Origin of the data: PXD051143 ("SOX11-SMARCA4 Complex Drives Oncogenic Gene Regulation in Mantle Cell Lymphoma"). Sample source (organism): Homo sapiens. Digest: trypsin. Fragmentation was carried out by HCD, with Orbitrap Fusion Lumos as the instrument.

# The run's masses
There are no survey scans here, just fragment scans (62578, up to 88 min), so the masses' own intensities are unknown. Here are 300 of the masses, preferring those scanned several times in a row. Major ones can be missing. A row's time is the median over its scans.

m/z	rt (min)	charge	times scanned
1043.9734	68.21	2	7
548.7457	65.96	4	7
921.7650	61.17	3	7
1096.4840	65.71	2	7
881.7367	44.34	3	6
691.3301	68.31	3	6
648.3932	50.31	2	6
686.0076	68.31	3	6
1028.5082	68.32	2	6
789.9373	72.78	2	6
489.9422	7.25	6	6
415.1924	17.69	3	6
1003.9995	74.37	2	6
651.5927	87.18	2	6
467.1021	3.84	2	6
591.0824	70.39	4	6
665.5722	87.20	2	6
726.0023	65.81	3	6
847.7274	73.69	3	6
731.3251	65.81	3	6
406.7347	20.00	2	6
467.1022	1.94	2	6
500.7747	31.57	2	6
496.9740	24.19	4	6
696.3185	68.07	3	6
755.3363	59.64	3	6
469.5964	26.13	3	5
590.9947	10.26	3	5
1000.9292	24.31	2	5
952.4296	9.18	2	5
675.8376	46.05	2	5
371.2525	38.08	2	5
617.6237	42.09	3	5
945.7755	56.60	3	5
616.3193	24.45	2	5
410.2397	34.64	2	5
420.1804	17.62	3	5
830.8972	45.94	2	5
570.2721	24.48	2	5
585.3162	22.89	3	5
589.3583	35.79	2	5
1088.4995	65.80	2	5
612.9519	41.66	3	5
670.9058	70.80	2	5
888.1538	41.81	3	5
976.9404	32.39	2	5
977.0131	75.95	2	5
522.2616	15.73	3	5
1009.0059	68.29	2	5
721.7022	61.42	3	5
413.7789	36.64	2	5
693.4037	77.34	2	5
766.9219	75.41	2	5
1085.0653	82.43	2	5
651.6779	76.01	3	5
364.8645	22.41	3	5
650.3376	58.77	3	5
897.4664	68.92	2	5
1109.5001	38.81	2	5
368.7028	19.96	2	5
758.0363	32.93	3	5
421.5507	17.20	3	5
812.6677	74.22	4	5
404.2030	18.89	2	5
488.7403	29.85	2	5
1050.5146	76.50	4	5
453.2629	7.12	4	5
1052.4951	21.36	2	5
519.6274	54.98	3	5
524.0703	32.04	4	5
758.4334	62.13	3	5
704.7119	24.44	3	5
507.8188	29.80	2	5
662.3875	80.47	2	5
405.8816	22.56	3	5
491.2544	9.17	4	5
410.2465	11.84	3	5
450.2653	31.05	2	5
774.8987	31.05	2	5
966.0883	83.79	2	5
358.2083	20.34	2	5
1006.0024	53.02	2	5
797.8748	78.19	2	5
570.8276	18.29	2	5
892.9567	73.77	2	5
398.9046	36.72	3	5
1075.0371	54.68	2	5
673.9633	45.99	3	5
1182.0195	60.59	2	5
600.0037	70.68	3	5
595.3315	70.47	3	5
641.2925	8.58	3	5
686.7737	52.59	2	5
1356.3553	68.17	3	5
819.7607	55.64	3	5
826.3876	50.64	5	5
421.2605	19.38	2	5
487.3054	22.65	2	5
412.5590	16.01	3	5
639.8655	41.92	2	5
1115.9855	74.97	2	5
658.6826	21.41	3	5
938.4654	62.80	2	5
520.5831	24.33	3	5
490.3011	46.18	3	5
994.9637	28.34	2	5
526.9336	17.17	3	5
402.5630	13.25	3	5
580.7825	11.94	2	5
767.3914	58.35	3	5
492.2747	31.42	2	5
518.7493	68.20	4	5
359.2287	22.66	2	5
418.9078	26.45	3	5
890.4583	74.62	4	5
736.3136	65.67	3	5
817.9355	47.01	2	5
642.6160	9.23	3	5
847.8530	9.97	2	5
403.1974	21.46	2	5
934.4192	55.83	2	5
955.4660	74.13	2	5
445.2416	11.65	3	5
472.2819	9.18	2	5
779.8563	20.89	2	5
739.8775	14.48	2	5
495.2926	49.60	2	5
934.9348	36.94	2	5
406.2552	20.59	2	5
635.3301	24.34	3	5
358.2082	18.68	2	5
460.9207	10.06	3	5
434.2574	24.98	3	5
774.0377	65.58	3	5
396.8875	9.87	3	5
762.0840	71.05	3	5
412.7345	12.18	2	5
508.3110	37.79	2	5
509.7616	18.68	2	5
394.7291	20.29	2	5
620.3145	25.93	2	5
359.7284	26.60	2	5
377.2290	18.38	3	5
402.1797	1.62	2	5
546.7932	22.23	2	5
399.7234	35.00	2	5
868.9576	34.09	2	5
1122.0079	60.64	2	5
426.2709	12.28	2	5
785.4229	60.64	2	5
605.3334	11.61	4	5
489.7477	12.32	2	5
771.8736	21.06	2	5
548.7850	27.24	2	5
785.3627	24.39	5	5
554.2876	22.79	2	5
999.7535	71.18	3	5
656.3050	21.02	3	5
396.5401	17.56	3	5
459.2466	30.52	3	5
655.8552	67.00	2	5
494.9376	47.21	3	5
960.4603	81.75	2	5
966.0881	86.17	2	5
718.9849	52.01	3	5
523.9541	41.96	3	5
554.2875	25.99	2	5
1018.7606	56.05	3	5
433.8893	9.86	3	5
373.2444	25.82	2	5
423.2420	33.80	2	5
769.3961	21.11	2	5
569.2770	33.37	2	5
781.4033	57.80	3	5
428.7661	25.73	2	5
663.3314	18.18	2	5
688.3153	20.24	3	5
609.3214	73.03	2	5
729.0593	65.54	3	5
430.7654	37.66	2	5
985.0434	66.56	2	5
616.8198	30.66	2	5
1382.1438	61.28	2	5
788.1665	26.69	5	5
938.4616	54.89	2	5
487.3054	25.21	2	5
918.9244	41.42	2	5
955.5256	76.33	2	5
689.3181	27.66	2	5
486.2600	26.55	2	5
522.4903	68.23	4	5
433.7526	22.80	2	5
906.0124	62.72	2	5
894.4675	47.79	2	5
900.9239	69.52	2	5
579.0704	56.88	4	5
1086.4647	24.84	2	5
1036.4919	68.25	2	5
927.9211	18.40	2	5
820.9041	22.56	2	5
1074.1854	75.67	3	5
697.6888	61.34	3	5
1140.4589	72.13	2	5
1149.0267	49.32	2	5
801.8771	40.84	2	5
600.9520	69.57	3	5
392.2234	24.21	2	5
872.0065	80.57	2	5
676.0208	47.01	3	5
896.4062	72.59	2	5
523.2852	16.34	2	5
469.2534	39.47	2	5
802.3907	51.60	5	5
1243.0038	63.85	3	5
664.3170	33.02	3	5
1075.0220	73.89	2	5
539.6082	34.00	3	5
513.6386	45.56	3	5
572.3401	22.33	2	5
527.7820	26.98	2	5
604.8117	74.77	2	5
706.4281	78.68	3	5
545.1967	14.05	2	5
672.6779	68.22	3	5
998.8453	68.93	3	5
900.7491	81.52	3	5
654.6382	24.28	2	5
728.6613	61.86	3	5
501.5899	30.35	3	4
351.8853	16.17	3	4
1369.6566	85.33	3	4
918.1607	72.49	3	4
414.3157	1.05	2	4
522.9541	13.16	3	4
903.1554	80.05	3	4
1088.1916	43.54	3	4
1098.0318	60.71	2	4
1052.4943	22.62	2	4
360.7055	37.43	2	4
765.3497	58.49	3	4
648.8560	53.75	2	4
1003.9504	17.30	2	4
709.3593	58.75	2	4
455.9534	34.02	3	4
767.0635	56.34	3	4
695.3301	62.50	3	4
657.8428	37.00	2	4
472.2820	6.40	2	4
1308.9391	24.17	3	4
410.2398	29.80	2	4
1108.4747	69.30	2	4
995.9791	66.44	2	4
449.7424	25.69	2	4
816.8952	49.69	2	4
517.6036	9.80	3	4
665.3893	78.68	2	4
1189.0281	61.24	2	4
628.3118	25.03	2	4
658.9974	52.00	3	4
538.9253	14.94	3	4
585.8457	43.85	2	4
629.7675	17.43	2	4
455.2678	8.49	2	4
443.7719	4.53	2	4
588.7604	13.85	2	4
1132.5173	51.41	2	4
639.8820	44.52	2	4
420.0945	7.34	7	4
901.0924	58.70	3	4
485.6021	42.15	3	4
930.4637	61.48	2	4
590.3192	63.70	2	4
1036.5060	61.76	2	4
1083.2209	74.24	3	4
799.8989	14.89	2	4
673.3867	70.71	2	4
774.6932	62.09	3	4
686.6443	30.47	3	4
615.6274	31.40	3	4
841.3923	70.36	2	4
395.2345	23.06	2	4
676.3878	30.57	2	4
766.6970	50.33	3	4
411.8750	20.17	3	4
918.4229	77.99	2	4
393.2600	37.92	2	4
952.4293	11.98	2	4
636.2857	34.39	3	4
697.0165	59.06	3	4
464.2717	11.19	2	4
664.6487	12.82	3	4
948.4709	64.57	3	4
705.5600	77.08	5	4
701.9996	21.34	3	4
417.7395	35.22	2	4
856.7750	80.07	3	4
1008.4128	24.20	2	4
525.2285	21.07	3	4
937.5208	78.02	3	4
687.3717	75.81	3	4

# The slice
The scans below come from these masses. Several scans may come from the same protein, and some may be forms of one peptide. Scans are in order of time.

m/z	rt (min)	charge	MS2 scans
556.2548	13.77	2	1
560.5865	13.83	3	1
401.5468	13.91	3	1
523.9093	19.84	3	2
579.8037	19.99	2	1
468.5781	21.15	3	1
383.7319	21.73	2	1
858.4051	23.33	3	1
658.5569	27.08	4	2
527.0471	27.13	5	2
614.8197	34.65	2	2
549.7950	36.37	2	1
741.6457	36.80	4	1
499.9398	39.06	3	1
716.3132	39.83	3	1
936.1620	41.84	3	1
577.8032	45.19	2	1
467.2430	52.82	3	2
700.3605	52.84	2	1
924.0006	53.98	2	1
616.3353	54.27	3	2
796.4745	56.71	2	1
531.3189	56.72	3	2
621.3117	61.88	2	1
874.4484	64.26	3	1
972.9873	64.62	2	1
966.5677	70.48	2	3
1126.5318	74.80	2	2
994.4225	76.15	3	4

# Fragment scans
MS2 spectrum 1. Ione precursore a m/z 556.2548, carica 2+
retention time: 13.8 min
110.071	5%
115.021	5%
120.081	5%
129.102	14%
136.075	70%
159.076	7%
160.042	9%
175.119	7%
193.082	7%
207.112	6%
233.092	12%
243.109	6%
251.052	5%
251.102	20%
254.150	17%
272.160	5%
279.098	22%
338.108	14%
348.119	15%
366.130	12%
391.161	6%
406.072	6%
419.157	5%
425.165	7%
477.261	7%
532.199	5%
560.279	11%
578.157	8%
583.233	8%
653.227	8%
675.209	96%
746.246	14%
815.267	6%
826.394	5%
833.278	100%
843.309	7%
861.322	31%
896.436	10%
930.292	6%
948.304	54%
Peptide: ASIYQNQNSS, 0.90
From: Zinc finger protein ubi-d4 (DPF2, Q92785)
Ion assignments: {"Y immonium": 136.075, "b_2": 159.076, "y_2": 193.082, "b_3-H2O": 254.150, "b_3": 272.160, "y_5-NH3": 532.199}

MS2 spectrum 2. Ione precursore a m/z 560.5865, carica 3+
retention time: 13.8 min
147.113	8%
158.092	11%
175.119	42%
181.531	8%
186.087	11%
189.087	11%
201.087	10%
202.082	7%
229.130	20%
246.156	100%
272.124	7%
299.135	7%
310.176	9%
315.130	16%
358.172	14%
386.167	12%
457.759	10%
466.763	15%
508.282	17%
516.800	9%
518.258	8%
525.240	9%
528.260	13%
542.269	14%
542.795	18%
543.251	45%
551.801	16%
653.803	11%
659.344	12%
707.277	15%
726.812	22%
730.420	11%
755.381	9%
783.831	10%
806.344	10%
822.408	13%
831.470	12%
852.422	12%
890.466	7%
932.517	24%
Peptide: INSM(ox)GGDHPSFTSGTR, 0.90
From: Zinc finger protein 318 (ZNF318, Q5VUA4)
Ion assignments: {"y_1-NH3": 158.092, "y_1": 175.119, "y_14^2": 726.812, "y_15^2": 783.831, "y_8": 852.422}

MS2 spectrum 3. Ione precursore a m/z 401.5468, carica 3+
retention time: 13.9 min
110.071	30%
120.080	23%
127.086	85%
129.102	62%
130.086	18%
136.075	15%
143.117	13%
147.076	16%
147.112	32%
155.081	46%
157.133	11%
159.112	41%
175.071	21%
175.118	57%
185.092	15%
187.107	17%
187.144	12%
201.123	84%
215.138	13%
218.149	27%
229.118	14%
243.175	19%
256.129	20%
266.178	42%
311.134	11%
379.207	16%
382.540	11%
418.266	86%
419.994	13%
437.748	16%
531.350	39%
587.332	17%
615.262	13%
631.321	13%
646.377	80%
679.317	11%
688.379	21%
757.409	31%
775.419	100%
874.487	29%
Peptide: GPSSVEDIK(lac)AK, 0.75
From: Nucleophosmin (NPM1, P06748), if the peptide is right
Ion assignments: {"a_2": 127.086, "y_1-H2O": 129.102, "y_1-NH3": 130.086, "SS-CO internal": 147.076, "y_1": 147.112, "b_2": 155.081, "SV-CO internal": 159.112, "SS internal": 175.071, "PS internal": 185.092, "SV internal": 187.107, "y_2-NH3": 201.123, "y_2": 218.149, "VE internal": 229.118, "y_4^2": 266.178, "b_4-H2O": 311.134, "y_6-H2O^2": 379.207, "y_10^3": 382.540, "y_3": 418.266, "y_7^2": 437.748, "y_4": 531.350, "PSSVED internal": 615.262, "y_5": 646.377, "y_6-H2O": 757.409, "y_6": 775.419, "y_7": 874.487}

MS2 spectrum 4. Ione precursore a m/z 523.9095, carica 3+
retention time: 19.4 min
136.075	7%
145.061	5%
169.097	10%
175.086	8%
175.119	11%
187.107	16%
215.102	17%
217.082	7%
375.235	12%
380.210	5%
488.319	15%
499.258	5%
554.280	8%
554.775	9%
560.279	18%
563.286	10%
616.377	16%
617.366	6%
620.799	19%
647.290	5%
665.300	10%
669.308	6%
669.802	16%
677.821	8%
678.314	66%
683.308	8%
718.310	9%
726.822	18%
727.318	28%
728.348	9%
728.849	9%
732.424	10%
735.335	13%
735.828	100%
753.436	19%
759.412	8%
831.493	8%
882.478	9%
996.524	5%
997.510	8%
Peptide: unidentified

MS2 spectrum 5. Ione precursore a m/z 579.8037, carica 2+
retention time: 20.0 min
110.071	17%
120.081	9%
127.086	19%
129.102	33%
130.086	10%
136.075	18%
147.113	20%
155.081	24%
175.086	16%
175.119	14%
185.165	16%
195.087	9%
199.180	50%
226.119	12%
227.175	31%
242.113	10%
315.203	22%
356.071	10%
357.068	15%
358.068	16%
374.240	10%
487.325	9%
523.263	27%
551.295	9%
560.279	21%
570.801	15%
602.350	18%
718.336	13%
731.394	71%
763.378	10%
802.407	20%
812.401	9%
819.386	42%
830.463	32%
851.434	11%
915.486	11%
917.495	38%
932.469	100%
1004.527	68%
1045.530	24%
Peptide: GPSSVEDIK(fo)AK, 0.90
From: Nucleophosmin (NPM1, P06748)
Ion assignments: {"a_2": 127.086, "y_1-H2O": 129.102, "y_1-NH3": 130.086, "y_1": 147.113, "b_2": 155.081, "b_3": 242.113, "y_3": 374.240, "y_4": 487.325, "y_10^2": 551.295, "precursor-H2O^2": 570.801, "y_5": 602.350, "y_6": 731.394, "y_7": 830.463, "y_8": 917.495, "y_9": 1004.527}

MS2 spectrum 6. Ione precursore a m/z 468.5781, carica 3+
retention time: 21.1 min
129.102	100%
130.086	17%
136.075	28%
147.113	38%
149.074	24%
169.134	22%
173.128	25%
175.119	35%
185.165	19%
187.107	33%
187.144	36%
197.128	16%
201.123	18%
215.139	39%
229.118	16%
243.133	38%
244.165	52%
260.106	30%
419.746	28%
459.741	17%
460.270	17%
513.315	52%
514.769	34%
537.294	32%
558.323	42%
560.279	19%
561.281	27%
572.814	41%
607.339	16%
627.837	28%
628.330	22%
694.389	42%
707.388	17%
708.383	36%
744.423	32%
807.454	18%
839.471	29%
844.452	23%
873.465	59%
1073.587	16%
Peptide: MQASIEK(cm)GGSLPK, 0.75
From: Nucleophosmin (NPM1, P06748), if the peptide is right
Ion assignments: {"y_1-H2O": 129.102, "y_1-NH3": 130.086, "y_1": 147.113, "y_2": 244.165, "b_2": 260.106, "y_10^2": 537.294, "y_6": 558.323, "y_11^2": 572.814, "y_12-H2O^2": 627.837, "y_12-NH3^2": 628.330, "y_7": 744.423, "y_8": 873.465, "y_10": 1073.587}

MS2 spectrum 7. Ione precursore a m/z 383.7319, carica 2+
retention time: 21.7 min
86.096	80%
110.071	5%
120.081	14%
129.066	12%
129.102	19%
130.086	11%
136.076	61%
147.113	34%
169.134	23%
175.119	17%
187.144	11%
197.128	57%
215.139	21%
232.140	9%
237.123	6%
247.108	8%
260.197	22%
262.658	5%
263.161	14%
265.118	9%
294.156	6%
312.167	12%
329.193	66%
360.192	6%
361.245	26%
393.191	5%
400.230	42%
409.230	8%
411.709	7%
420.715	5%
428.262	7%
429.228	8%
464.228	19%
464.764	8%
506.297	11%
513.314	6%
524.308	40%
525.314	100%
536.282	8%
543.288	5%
Peptide: AGIPVPGR, 0.99
From: ZZ-type zinc finger-containing protein 3 (ZZZ3, Q8IYH5)
Ion assignments: {"L/I immonium": 86.096, "b_2": 129.066, "y_1": 175.119, "y_2": 232.140, "y_5^2": 263.161, "y_3-NH3": 312.167, "y_3": 329.193, "y_4": 428.262, "y_5": 525.314}

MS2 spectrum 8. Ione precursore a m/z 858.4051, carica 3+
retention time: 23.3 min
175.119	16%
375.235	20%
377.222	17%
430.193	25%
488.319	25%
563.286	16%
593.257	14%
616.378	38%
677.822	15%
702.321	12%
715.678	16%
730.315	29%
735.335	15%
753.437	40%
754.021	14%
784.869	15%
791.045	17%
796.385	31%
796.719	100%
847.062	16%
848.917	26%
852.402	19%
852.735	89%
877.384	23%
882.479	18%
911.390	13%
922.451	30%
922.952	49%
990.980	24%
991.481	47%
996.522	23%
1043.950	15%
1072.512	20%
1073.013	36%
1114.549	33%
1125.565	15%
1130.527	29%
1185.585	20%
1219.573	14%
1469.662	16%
Peptide: ADKDYHFKVDNDENEHQLSLR, 0.99
From: Nucleophosmin (NPM1, P06748)
Ion assignments: {"y_1": 175.119, "y_3": 375.235, "y_6^2": 377.222, "b_4": 430.193, "y_4": 488.319, "y_9^2": 563.286, "b_5": 593.257, "y_5": 616.378, "y_11^2": 677.822, "a_6": 702.321, "b_6": 730.315, "y_12^2": 735.335, "y_6": 753.437, "y_13^2": 784.869, "y_19^3": 796.385, "y_14^2": 848.917, "precursor-H2O^3": 852.402, "precursor-NH3^3": 852.735, "b_7": 877.384, "y_7": 882.479, "y_15^2": 922.451, "y_15^2 isotope": 922.952, "y_16^2": 990.980, "y_16^2 isotope": 991.481, "y_8": 996.522, "y_17^2": 1072.512, "y_17^2 isotope": 1073.013, "y_9": 1125.565, "b_10": 1219.573, "y_12": 1469.662}

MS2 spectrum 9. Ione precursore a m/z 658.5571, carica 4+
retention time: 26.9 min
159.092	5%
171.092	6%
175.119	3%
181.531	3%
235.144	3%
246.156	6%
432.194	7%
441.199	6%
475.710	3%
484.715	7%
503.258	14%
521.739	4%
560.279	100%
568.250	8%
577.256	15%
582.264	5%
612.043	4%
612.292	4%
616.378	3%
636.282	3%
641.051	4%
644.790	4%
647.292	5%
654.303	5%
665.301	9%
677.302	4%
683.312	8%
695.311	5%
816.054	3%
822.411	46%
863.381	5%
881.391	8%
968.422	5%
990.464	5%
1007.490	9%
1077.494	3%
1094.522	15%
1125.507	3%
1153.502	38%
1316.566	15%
Peptide: ADK(cm)DYHFKVDNDENEHQLSLR, 0.15; alternatively ADKDYHFK(cm)VDNDENEHQLSLR, 0.15
Localization is not certain.
From: Nucleophosmin (NPM1, P06748), if the peptide is right
Ion assignments for the first candidate: {"y_1": 175.119, "y_19^4": 612.043, "y_10-NH3^2": 612.292, "y_5": 616.378, "precursor-NH3^4": 654.303}

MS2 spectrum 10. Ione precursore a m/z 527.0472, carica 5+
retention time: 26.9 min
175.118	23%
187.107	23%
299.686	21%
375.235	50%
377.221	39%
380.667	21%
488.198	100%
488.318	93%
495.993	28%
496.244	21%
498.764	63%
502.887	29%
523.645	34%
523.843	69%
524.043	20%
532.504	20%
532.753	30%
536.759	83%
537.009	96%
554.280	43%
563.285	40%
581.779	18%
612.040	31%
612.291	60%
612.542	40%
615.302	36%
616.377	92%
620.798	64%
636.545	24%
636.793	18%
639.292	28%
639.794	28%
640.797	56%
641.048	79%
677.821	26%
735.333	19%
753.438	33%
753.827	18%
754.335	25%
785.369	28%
Peptide: ADK(cm)DYHFKVDNDENEHQLSLR, 0.45; alternatively ADKDYHFK(cm)VDNDENEHQLSLR, 0.20
Localization is not certain.
From: Nucleophosmin (NPM1, P06748), if the peptide is right
Ion assignments for the first candidate: {"y_1": 175.118, "y_5-H2O^2": 299.686, "y_3": 375.235, "y_6^2": 377.221, "b_4": 488.198, "y_4": 488.318, "y_8^2": 498.764, "b_12^3": 502.887, "precursor-NH3^5": 523.645, "precursor-NH3^5 isotope": 523.843, "precursor-NH3^5 2nd isotope": 524.043, "y_9-H2O^2": 554.280, "y_9^2": 563.285, "b_9^2": 581.779, "y_10-NH3^2": 612.291, "y_15^3": 615.302, "y_5": 616.377, "y_10^2": 620.798, "b_10^2": 639.292, "b_10^2 isotope": 639.794, "y_11^2": 677.821, "y_12^2": 735.333, "y_6": 753.438, "b_12^2": 753.827, "b_12^2 isotope": 754.335}

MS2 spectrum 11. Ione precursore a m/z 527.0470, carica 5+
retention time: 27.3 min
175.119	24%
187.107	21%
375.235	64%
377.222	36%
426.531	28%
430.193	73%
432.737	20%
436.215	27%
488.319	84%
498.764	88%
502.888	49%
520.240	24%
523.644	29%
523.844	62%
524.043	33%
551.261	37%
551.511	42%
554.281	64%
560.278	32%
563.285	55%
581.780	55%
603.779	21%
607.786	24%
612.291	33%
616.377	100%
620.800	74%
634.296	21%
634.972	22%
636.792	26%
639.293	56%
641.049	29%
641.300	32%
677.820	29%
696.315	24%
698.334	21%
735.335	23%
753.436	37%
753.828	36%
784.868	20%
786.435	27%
Peptide: ADKDYHFK(cm)VDNDENEHQLSLR, 0.45; alternatively ADK(cm)DYHFKVDNDENEHQLSLR, 0.25
Localization is not certain.
From: Nucleophosmin (NPM1, P06748), if the peptide is right
Ion assignments for the first candidate: {"y_1": 175.119, "y_3": 375.235, "y_6^2": 377.222, "b_10^3": 426.531, "b_4": 430.193, "y_7-H2O^2": 432.737, "y_4": 488.319, "y_8^2": 498.764, "b_12^3": 502.888, "precursor-NH3^5": 523.644, "precursor-NH3^5 isotope": 523.844, "precursor-NH3^5 2nd isotope": 524.043, "y_9-H2O^2": 554.281, "y_9^2": 563.285, "b_9^2": 581.780, "y_10-NH3^2": 612.291, "y_5": 616.377, "y_10^2": 620.800, "YHFK(cm) internal": 634.296, "b_10^2": 639.293, "y_11^2": 677.820, "b_11^2": 696.315, "y_12^2": 735.335, "y_6": 753.436, "b_12^2": 753.828, "y_13^2": 784.868}

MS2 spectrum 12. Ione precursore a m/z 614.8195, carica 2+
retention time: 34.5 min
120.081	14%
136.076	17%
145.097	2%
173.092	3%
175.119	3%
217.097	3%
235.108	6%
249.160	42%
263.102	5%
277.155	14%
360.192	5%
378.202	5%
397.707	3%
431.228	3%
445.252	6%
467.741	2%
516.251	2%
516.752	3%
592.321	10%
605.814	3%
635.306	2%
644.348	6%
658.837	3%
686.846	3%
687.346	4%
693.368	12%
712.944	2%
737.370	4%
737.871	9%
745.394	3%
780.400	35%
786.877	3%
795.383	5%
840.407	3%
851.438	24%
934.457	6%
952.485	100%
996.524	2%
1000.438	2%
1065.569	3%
Peptide: YITASTFAQAR, 0.99
From: Ribonucleases P/MRP protein subunit POP1 (POP1, Q99575)
Ion assignments: {"F immonium": 120.081, "Y immonium": 136.076, "TA-CO internal": 145.097, "TA internal": 173.092, "y_1": 175.119, "a_2": 249.160, "b_2": 277.155, "b_3-H2O": 360.192, "b_3": 378.202, "b_4-H2O": 431.228, "y_4": 445.252, "y_9-H2O^2": 467.741, "y_5": 592.321, "precursor-H2O^2": 605.814, "y_6": 693.368, "y_7": 780.400, "y_8": 851.438, "y_9": 952.485, "y_10": 1065.569}

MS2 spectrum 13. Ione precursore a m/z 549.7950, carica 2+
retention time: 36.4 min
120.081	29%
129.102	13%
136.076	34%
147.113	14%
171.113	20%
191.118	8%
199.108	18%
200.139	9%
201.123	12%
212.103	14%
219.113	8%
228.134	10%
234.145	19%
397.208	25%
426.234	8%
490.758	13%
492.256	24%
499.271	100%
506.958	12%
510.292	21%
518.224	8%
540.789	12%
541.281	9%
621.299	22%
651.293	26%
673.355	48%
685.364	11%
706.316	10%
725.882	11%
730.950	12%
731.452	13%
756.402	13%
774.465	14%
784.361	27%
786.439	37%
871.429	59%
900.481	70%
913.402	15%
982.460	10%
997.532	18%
Peptide: TPNLYIYSK, 0.99
From: ZZ-type zinc finger-containing protein 3 (ZZZ3, Q8IYH5)
Ion assignments: {"y_1-H2O": 129.102, "Y immonium": 136.076, "y_1": 147.113, "a_2": 171.113, "b_2": 199.108, "NL-CO internal": 200.139, "PN internal": 212.103, "NL internal": 228.134, "y_2": 234.145, "y_3": 397.208, "b_4": 426.234, "y_8-NH3^2": 490.758, "y_8^2": 499.271, "y_4": 510.292, "precursor-H2O^2": 540.789, "precursor-NH3^2": 541.281, "y_5": 673.355, "y_6": 786.439, "y_7": 900.481, "y_8": 997.532}

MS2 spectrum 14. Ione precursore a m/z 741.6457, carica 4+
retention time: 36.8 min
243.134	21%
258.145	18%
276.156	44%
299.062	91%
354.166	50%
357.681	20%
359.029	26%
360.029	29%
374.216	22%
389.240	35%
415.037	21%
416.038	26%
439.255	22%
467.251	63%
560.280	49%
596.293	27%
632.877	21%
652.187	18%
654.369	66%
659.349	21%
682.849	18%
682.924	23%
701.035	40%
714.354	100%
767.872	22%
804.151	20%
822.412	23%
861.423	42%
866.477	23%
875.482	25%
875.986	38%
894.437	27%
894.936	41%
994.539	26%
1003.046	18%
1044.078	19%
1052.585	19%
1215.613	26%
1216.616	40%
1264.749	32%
Peptide: RKVEVVSPATPVPSETAPASVFPQN(deam)GAAR, 0.55
From: Histone acetyltransferase KAT5 (KAT5, Q92993), if the peptide is right
Ion assignments: {"y_7^2": 357.681, "y_4": 374.216, "y_7": 714.354, "y_8": 861.423, "b_17-NH3^2": 866.477, "y_12": 1215.613}

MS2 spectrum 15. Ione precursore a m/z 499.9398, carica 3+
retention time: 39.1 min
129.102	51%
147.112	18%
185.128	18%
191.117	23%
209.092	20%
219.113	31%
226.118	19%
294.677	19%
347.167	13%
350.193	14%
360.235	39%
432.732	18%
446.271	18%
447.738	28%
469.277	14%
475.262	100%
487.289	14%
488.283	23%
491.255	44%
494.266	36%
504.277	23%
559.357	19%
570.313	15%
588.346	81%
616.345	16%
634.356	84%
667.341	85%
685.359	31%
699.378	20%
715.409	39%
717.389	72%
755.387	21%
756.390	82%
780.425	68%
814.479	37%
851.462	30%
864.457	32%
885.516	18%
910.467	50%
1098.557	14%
Peptide: KGTISFFEIDGRK, 0.99
From: Histone acetyltransferase KAT5 (KAT5, Q92993)
Ion assignments: {"y_1-H2O": 129.102, "y_1": 147.112, "y_5^2": 294.677, "y_6-H2O^2": 350.193, "y_3": 360.235, "y_7^2": 432.732, "b_5-H2O": 469.277, "y_4": 475.262, "b_5": 487.289, "precursor-NH3^3": 494.266, "y_5": 588.346, "b_6-H2O": 616.345, "b_6": 634.356, "y_12^2": 685.359, "y_6-H2O": 699.378, "y_6": 717.389, "y_7": 864.457, "b_8": 910.467, "y_9": 1098.557}
Looks chimeric with: FAIYETVR/2 at m/z 499.77, with b_2 219.113, y_4 504.277, y_5 667.341, y_6 780.425, y_7 851.462

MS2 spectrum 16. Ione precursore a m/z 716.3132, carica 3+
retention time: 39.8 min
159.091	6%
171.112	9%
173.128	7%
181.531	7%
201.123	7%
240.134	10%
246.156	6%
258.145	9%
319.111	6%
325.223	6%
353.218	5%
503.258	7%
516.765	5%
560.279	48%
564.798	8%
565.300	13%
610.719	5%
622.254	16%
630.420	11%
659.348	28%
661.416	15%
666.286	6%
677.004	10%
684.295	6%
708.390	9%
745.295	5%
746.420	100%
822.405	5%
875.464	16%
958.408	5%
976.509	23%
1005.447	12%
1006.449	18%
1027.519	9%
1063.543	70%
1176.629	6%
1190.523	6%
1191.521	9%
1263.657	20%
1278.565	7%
Peptide: not identified

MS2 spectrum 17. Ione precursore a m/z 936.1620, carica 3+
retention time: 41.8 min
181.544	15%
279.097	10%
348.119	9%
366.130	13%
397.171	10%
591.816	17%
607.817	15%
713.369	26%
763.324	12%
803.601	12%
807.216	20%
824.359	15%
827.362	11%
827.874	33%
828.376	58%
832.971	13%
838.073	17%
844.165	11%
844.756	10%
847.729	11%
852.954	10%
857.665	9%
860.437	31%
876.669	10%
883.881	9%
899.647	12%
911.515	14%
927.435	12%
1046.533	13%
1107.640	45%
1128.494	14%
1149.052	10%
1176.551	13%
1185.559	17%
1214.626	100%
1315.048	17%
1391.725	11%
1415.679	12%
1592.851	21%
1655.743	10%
Peptide: KVEVVSPATPVPSETAPASVFPQNGAAR, 0.60
From: Histone acetyltransferase KAT5 (KAT5, Q92993), if the peptide is right
Ion assignments: {"y_12^2": 607.817, "y_7": 713.369, "y_8": 860.437, "b_9": 911.515, "y_10": 1046.533, "b_11": 1107.640, "y_12": 1214.626, "b_16": 1592.851}

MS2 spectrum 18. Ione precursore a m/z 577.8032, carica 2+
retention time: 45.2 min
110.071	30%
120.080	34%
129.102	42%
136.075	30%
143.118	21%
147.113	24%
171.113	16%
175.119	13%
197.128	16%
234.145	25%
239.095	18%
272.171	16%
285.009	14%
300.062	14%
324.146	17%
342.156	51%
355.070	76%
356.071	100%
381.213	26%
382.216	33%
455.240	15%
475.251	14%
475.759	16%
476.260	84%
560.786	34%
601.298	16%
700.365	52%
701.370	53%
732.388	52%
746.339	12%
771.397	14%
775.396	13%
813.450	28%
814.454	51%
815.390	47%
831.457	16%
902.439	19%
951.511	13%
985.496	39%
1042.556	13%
Peptide: GFHIVGYFSK, 0.99
From: Histone acetyltransferase KAT5 (KAT5, Q92993)
Ion assignments: {"H immonium": 110.071, "F immonium": 120.080, "y_1-H2O": 129.102, "Y immonium": 136.075, "y_1": 147.113, "y_2": 234.145, "b_3-H2O": 324.146, "b_3": 342.156, "y_3": 381.213, "b_4": 455.240, "y_8^2": 475.759, "y_5": 601.298, "y_6": 700.365, "y_7": 813.450}

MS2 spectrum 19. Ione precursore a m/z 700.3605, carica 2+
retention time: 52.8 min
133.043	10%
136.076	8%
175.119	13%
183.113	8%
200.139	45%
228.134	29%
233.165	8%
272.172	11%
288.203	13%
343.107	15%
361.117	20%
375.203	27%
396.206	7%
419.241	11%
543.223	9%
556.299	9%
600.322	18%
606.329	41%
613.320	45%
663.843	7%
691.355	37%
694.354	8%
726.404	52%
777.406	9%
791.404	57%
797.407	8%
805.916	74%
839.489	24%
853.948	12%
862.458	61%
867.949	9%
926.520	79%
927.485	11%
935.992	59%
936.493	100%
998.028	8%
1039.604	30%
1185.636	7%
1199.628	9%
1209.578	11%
Peptide: EAC(cam)LSILGHFPR, 0.99
From: Ribonucleases P/MRP protein subunit POP1 (POP1, Q99575)
Ion assignments: {"C(cam) immonium": 133.043, "y_1": 175.119, "y_2": 272.172, "b_3-H2O": 343.107, "b_3": 361.117, "y_3": 419.241, "b_5-H2O": 543.223, "y_4": 556.299, "y_10^2": 600.322, "y_5": 613.320, "precursor-H2O^2": 691.355, "y_6": 726.404, "y_7": 839.489, "y_8": 926.520, "y_9": 1039.604, "y_10": 1199.628}

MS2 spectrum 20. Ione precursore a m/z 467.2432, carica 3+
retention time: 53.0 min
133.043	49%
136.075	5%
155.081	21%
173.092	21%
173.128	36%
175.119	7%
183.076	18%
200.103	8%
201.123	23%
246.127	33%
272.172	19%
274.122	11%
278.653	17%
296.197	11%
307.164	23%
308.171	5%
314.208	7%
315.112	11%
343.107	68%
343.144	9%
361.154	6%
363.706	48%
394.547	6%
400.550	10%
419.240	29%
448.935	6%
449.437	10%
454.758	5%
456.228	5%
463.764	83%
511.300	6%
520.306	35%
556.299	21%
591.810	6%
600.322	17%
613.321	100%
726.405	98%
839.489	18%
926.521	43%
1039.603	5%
Same neutral mass as scan 19, at another charge and at about the same time. Recurring here: that scan's y_3, y_4, y_5, y_6, y_7, y_8, y_9 and y_10^2.
Peptide: EAC(cam)LSILGHFPR, 0.99
From: Ribonucleases P/MRP protein subunit POP1 (POP1, Q99575)
Ion assignments: {"C(cam) immonium": 133.043, "a_2": 173.092, "LS-CO internal": 173.128, "y_1": 175.119, "b_2-H2O": 183.076, "LS internal": 201.123, "C(cam)L-CO internal": 246.127, "y_2": 272.172, "C(cam)L internal": 274.122, "y_4^2": 278.653, "LSI-H2O internal": 296.197, "y_5^2": 307.164, "LGH internal": 308.171, "LSI internal": 314.208, "b_3-H2O": 343.107, "C(cam)LS-H2O internal": 343.144, "C(cam)LS internal": 361.154, "y_6^2": 363.706, "y_10^3": 400.550, "y_3": 419.240, "y_8-H2O^2": 454.758, "y_8^2": 463.764, "y_9-H2O^2": 511.300, "y_9^2": 520.306, "y_4": 556.299, "y_10-NH3^2": 591.810, "y_10^2": 600.322, "y_5": 613.321, "y_6": 726.405, "y_7": 839.489, "y_8": 926.521, "y_9": 1039.603}

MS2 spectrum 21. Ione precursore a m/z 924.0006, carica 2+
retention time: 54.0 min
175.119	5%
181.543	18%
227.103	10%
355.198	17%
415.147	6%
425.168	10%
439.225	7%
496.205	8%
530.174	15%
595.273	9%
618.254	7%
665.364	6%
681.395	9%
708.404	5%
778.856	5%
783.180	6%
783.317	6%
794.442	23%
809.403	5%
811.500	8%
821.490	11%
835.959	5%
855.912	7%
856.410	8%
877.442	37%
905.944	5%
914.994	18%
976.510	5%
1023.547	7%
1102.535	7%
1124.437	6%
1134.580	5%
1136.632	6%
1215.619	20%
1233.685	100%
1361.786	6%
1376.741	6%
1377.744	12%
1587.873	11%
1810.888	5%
Peptide: TGTPEKPLSDLGLLSYR, 0.99
From: Histone acetyltransferase KAT5 (KAT5, Q92993)
Ion assignments: {"y_1": 175.119, "PE internal": 227.103, "PEK internal": 355.198, "y_12^2": 681.395, "y_6": 708.404, "y_14^2": 794.442, "y_7": 821.490, "y_15-H2O^2": 835.959, "precursor-H2O^2": 914.994, "y_9": 1023.547, "y_10": 1136.632, "y_11": 1233.685, "y_12": 1361.786, "y_14": 1587.873}

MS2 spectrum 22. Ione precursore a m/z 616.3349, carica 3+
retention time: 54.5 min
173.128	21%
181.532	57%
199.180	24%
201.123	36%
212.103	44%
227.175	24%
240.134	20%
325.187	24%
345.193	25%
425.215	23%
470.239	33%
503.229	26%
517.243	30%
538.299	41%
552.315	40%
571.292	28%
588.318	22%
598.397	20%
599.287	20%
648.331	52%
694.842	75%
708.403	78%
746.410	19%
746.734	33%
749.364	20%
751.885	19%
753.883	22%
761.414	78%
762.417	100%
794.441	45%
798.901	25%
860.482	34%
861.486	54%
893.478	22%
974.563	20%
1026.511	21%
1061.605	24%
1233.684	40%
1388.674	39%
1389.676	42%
Same neutral mass as scan 21, at another charge. Recurring here: that scan's y_6, y_11 and y_14^2.
Peptide: TGTPEKPLSDLGLLSYR, 0.90
From: Histone acetyltransferase KAT5 (KAT5, Q92993)
Ion assignments: {"y_3": 425.215, "y_4": 538.299, "y_6": 708.403, "b_15-H2O^2": 746.410, "y_14^2": 794.441, "b_9-H2O": 893.478, "b_10": 1026.511, "y_11": 1233.684}

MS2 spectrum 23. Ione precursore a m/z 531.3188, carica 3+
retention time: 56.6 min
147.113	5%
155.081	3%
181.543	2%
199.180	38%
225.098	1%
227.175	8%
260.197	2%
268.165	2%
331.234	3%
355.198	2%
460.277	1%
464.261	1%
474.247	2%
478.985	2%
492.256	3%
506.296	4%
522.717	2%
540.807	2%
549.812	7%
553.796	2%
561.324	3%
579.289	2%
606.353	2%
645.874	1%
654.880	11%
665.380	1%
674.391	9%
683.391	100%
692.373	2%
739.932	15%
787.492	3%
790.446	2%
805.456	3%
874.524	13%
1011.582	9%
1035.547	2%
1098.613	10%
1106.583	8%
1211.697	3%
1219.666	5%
Peptide: LIGPLSHSILTEAIK, 0.99
From: Ribonucleases P/MRP protein subunit POP1 (POP1, Q99575)
Ion assignments: {"y_1": 147.113, "GP internal": 155.081, "a_2": 199.180, "SH internal": 225.098, "b_2": 227.175, "y_2": 260.197, "IGP internal": 268.165, "y_3": 331.234, "GPLS internal": 355.198, "y_4": 460.277, "y_9^2": 506.296, "y_10-H2O^2": 540.807, "y_10^2": 549.812, "y_5": 561.324, "y_11^2": 606.353, "y_12-H2O^2": 645.874, "y_12^2": 654.880, "y_13-H2O^2": 674.391, "y_13^2": 683.391, "y_14^2": 739.932, "y_7": 787.492, "b_8": 805.456, "y_8": 874.524, "y_9": 1011.582, "y_10": 1098.613, "y_11": 1211.697}

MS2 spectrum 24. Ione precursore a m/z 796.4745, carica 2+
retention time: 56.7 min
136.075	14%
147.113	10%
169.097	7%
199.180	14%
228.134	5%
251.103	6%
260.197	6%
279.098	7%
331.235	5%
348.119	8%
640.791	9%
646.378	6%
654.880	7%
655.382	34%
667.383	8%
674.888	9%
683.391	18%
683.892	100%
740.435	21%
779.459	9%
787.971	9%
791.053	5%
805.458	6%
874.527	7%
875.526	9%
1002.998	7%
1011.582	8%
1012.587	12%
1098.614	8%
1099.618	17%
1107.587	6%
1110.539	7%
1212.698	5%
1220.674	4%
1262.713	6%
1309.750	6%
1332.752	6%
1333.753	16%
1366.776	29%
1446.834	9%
Same neutral mass as scan 23, in a different charge state and at about the same time. Recurring here: scan 23's y_1, y_2, y_3, y_8, y_9, y_10, y_12^2 and y_13^2.
Peptide: LIGPLSHSILTEAIK, 0.99
From: Ribonucleases P/MRP protein subunit POP1 (POP1, Q99575)
Ion assignments: {"y_1": 147.113, "a_2": 199.180, "y_2": 260.197, "y_3": 331.235, "y_12^2": 654.880, "y_13^2": 683.391, "b_8": 805.458, "y_8": 874.527, "y_9": 1011.582, "y_10": 1098.614, "b_13": 1332.752}

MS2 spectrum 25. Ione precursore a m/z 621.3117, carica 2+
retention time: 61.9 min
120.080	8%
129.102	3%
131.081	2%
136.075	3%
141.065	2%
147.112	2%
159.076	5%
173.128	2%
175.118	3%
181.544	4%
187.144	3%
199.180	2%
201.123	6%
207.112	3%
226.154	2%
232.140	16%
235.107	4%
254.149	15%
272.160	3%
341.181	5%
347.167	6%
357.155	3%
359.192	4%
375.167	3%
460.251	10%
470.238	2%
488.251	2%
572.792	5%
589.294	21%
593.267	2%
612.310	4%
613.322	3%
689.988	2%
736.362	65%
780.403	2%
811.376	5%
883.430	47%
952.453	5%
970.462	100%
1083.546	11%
Peptide: GTISFFEIDGR, 0.99
From: Histone acetyltransferase KAT5 (KAT5, Q92993)
Ion assignments: {"F immonium": 120.080, "a_2": 131.081, "b_2-H2O": 141.065, "b_2": 159.076, "IS-CO internal": 173.128, "y_1": 175.118, "IS internal": 201.123, "SF-CO internal": 207.112, "y_2": 232.140, "SF internal": 235.107, "b_3-H2O": 254.149, "b_3": 272.160, "b_4-H2O": 341.181, "y_3": 347.167, "b_4": 359.192, "y_4": 460.251, "b_5-H2O": 488.251, "y_5": 589.294, "precursor-H2O^2": 612.310, "y_6": 736.362, "y_7": 883.430, "y_8-H2O": 952.453, "y_8": 970.462, "y_9": 1083.546}

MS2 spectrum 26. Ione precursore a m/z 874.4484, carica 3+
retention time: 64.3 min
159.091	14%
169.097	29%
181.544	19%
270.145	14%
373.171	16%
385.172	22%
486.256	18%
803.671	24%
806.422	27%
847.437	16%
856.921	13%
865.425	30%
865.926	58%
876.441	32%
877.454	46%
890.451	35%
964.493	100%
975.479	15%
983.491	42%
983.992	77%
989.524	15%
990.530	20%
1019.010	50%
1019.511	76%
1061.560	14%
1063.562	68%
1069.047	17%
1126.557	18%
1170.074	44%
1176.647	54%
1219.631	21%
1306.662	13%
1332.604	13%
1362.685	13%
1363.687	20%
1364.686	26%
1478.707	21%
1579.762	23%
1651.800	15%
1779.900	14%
Peptide: LGISDVAWSSDSNLLVSASDDKTLK, 0.90
From: WD repeat-containing protein 5 (WDR5, P61964)
Ion assignments: {"W immonium": 159.091, "GISD internal": 373.171, "b_5": 486.256, "y_7": 806.422, "y_8": 877.454, "y_17^2": 890.451, "y_9": 964.493, "y_18^2": 983.491, "y_18^2 isotope": 983.992, "y_19^2": 1019.010, "y_19^2 isotope": 1019.511, "y_10": 1063.562, "y_11": 1176.647, "b_13": 1332.604, "y_17": 1779.900}

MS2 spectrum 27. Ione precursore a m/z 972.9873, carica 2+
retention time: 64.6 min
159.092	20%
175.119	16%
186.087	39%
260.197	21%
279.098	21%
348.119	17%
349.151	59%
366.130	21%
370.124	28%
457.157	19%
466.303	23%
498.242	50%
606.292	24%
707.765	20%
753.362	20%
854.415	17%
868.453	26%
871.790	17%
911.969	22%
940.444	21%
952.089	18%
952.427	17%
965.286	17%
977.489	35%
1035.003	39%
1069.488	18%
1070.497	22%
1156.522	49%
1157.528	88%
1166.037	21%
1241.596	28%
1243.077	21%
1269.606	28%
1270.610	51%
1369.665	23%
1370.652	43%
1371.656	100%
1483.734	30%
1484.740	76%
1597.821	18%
Peptide: GQYILTLSEDIVDGHER, 0.99
From: Histone acetyltransferase KAT5 (KAT5, Q92993)
Ion assignments: {"y_1": 175.119, "b_2": 186.087, "b_3": 349.151, "y_4": 498.242, "y_8": 940.444, "y_9": 1069.488, "y_9 isotope": 1070.497, "y_10": 1156.522, "y_11": 1269.606, "y_12": 1370.652, "y_13": 1483.734}

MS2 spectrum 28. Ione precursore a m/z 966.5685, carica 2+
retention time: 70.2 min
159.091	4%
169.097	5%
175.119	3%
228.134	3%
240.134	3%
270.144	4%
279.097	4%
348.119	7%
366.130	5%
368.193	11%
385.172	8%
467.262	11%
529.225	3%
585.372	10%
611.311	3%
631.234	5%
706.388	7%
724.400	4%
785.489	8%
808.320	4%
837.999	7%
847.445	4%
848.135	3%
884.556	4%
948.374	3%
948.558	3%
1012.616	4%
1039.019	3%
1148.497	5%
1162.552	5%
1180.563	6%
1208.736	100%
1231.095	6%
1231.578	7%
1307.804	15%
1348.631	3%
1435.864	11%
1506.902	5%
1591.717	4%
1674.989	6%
Peptide: GSIPAAQVPVQVSIPSLIR, 0.99
From: Zinc finger protein 318 (ZNF318, Q5VUA4)
Ion assignments: {"PA internal": 169.097, "y_1": 175.119, "QV internal": 228.134, "b_3-H2O": 240.134, "PAAQ internal": 368.193, "PAAQV internal": 467.262, "y_5": 585.372, "b_8-H2O": 706.388, "b_8": 724.400, "y_7": 785.489, "y_16^2": 837.999, "y_8": 884.556, "y_9": 1012.616, "y_11": 1208.736, "y_12": 1307.804, "y_13": 1435.864, "y_14": 1506.902, "y_16": 1674.989}

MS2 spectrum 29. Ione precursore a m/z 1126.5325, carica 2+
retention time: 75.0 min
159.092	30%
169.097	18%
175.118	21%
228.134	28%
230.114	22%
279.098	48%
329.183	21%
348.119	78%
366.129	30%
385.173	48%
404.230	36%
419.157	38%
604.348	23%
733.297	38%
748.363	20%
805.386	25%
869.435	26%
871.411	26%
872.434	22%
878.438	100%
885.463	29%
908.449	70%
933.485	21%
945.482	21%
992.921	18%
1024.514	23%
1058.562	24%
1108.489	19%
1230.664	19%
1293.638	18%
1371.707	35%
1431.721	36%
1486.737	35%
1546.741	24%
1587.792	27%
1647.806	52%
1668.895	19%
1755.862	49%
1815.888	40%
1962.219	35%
Peptide: not identified

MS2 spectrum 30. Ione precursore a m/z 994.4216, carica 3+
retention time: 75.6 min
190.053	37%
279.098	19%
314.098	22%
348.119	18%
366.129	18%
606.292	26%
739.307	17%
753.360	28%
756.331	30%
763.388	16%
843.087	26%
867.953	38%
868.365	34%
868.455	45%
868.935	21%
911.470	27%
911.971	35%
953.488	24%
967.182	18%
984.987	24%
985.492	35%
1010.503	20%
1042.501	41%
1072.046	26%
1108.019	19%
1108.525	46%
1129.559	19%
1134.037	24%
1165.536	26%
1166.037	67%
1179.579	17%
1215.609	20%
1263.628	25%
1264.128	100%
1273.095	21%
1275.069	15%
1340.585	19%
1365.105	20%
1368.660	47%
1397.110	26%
Peptide: (ac)-M(ox)EDSMDMDM(ox)SPLRPQNYLFGC(cam)ELK, 0.70; alternatively (ac)-MEDSM(ox)DMDM(ox)SPLRPQNYLFGC(cam)ELK, 0.20
Localization is not certain.
From: Nucleophosmin (NPM1, P06748)
Ion assignments for the first candidate: {"b_1": 190.053, "y_5": 606.292, "y_6": 753.360, "y_14^2": 867.953, "y_14^2 isotope": 868.455, "y_15^2": 911.470, "y_15^2 isotope": 911.971, "y_16^2": 984.987, "y_16^2 isotope": 985.492, "y_17-CH4SO^2": 1010.503, "y_17^2": 1042.501, "y_18^2": 1108.019, "y_18^2 isotope": 1108.525, "y_19^2": 1165.536, "y_19^2 isotope": 1166.037, "y_11": 1368.660}

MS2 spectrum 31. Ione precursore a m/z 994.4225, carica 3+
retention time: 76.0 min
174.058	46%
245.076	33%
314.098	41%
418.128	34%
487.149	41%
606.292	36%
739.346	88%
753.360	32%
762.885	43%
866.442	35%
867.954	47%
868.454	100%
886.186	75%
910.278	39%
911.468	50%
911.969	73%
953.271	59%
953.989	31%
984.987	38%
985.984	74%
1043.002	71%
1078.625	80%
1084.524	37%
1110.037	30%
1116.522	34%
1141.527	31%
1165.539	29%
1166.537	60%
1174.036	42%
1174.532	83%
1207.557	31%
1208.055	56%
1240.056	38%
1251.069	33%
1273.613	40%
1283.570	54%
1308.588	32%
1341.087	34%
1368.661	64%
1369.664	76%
Peptide: (ac)-MEDSM(ox)DMDM(ox)SPLRPQNYLFGC(cam)ELK, 0.70; alternatively (ac)-MEDSMDM(ox)DM(ox)SPLRPQNYLFGC(cam)ELK, 0.10; alternatively (ac)-MEDSM(ox)DM(ox)DMSPLRPQNYLFGC(cam)ELK, 0.10
Localization is not certain.
From: Nucleophosmin (NPM1, P06748)
Ion assignments for the first candidate: {"b_1": 174.058, "b_3": 418.128, "b_4-H2O": 487.149, "y_5": 606.292, "y_6": 753.360, "y_12^2": 762.885, "y_7": 866.442, "y_14^2": 867.954, "y_15^2": 911.468, "y_15^2 isotope": 911.969, "y_16^2": 984.987, "y_19^2": 1165.539, "y_11": 1368.661, "y_11 isotope": 1369.664}

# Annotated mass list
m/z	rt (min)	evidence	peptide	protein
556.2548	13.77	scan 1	ASIYQNQNSS	DPF2
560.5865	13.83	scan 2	INSM(ox)GGDHPSFTSGTR	ZNF318
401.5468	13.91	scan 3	GPSSVEDIK(lac)AK (uncertain)	NPM1, if the peptide is right
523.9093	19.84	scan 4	unassigned	-
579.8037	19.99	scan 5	GPSSVEDIK(fo)AK	NPM1
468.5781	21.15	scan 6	MQASIEK(cm)GGSLPK (uncertain)	NPM1, if the peptide is right
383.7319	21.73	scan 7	AGIPVPGR	ZZZ3
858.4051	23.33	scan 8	ADKDYHFKVDNDENEHQLSLR	NPM1
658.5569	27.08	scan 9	ADK(cm)DYHFKVDNDENEHQLSLR (only a guess)	NPM1, if the peptide is right
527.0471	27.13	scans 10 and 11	ADK(cm)DYHFKVDNDENEHQLSLR (only a guess)	NPM1, if the peptide is right
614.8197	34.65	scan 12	YITASTFAQAR	POP1
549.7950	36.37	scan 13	TPNLYIYSK	ZZZ3
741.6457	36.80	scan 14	RKVEVVSPATPVPSETAPASVFPQN(deam)GAAR (uncertain)	KAT5, if the peptide is right
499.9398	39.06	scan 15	KGTISFFEIDGRK	KAT5
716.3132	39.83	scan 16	unassigned	-
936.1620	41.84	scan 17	KVEVVSPATPVPSETAPASVFPQNGAAR (uncertain)	KAT5, if the peptide is right
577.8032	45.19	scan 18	GFHIVGYFSK	KAT5
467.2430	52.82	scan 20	EAC(cam)LSILGHFPR	POP1
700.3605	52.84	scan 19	EAC(cam)LSILGHFPR	POP1
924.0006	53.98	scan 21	TGTPEKPLSDLGLLSYR	KAT5
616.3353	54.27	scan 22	TGTPEKPLSDLGLLSYR	KAT5
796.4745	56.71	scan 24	LIGPLSHSILTEAIK	POP1
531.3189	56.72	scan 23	LIGPLSHSILTEAIK	POP1
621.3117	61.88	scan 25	GTISFFEIDGR	KAT5
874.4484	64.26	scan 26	LGISDVAWSSDSNLLVSASDDKTLK	WDR5
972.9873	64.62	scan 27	GQYILTLSEDIVDGHER	KAT5
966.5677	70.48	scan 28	GSIPAAQVPVQVSIPSLIR	ZNF318
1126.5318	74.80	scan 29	unassigned	-
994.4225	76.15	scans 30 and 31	(ac)-MEDSM(ox)DMDM(ox)SPLRPQNYLFGC(cam)ELK (site uncertain)	NPM1

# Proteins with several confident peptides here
- Scans 2 and 28: 2 peptides of Zinc finger protein 318 (ZNF318, Q5VUA4). These scans cover residues 282-297 and 854-872 of its 2279 residues.
- Scans 5, 8, 30 and 31: 3 peptides of Nucleophosmin (NPM1, P06748). These scans cover residues 1-45 and 240-250 of its 294 residues. Scans 3, 6, 9, 10 and 11 may belong here too.
- Scans 7 and 13: 2 peptides of ZZ-type zinc finger-containing protein 3 (ZZZ3, Q8IYH5). These scans cover residues 709-725 of its 903 residues.
- Scans 12, 19, 20, 23 and 24: 3 peptides of Ribonucleases P/MRP protein subunit POP1 (POP1, Q99575). These scans cover residues 101-111, 434-448 and 843-854 of its 1024 residues.
- Scans 15, 18, 21, 22, 25 and 27: 5 peptides of Histone acetyltransferase KAT5 (KAT5, Q92993). These scans cover residues 296-308, 348-357, 399-415 and 470-486 of its 513 residues. Scans 14 and 17 may belong here too.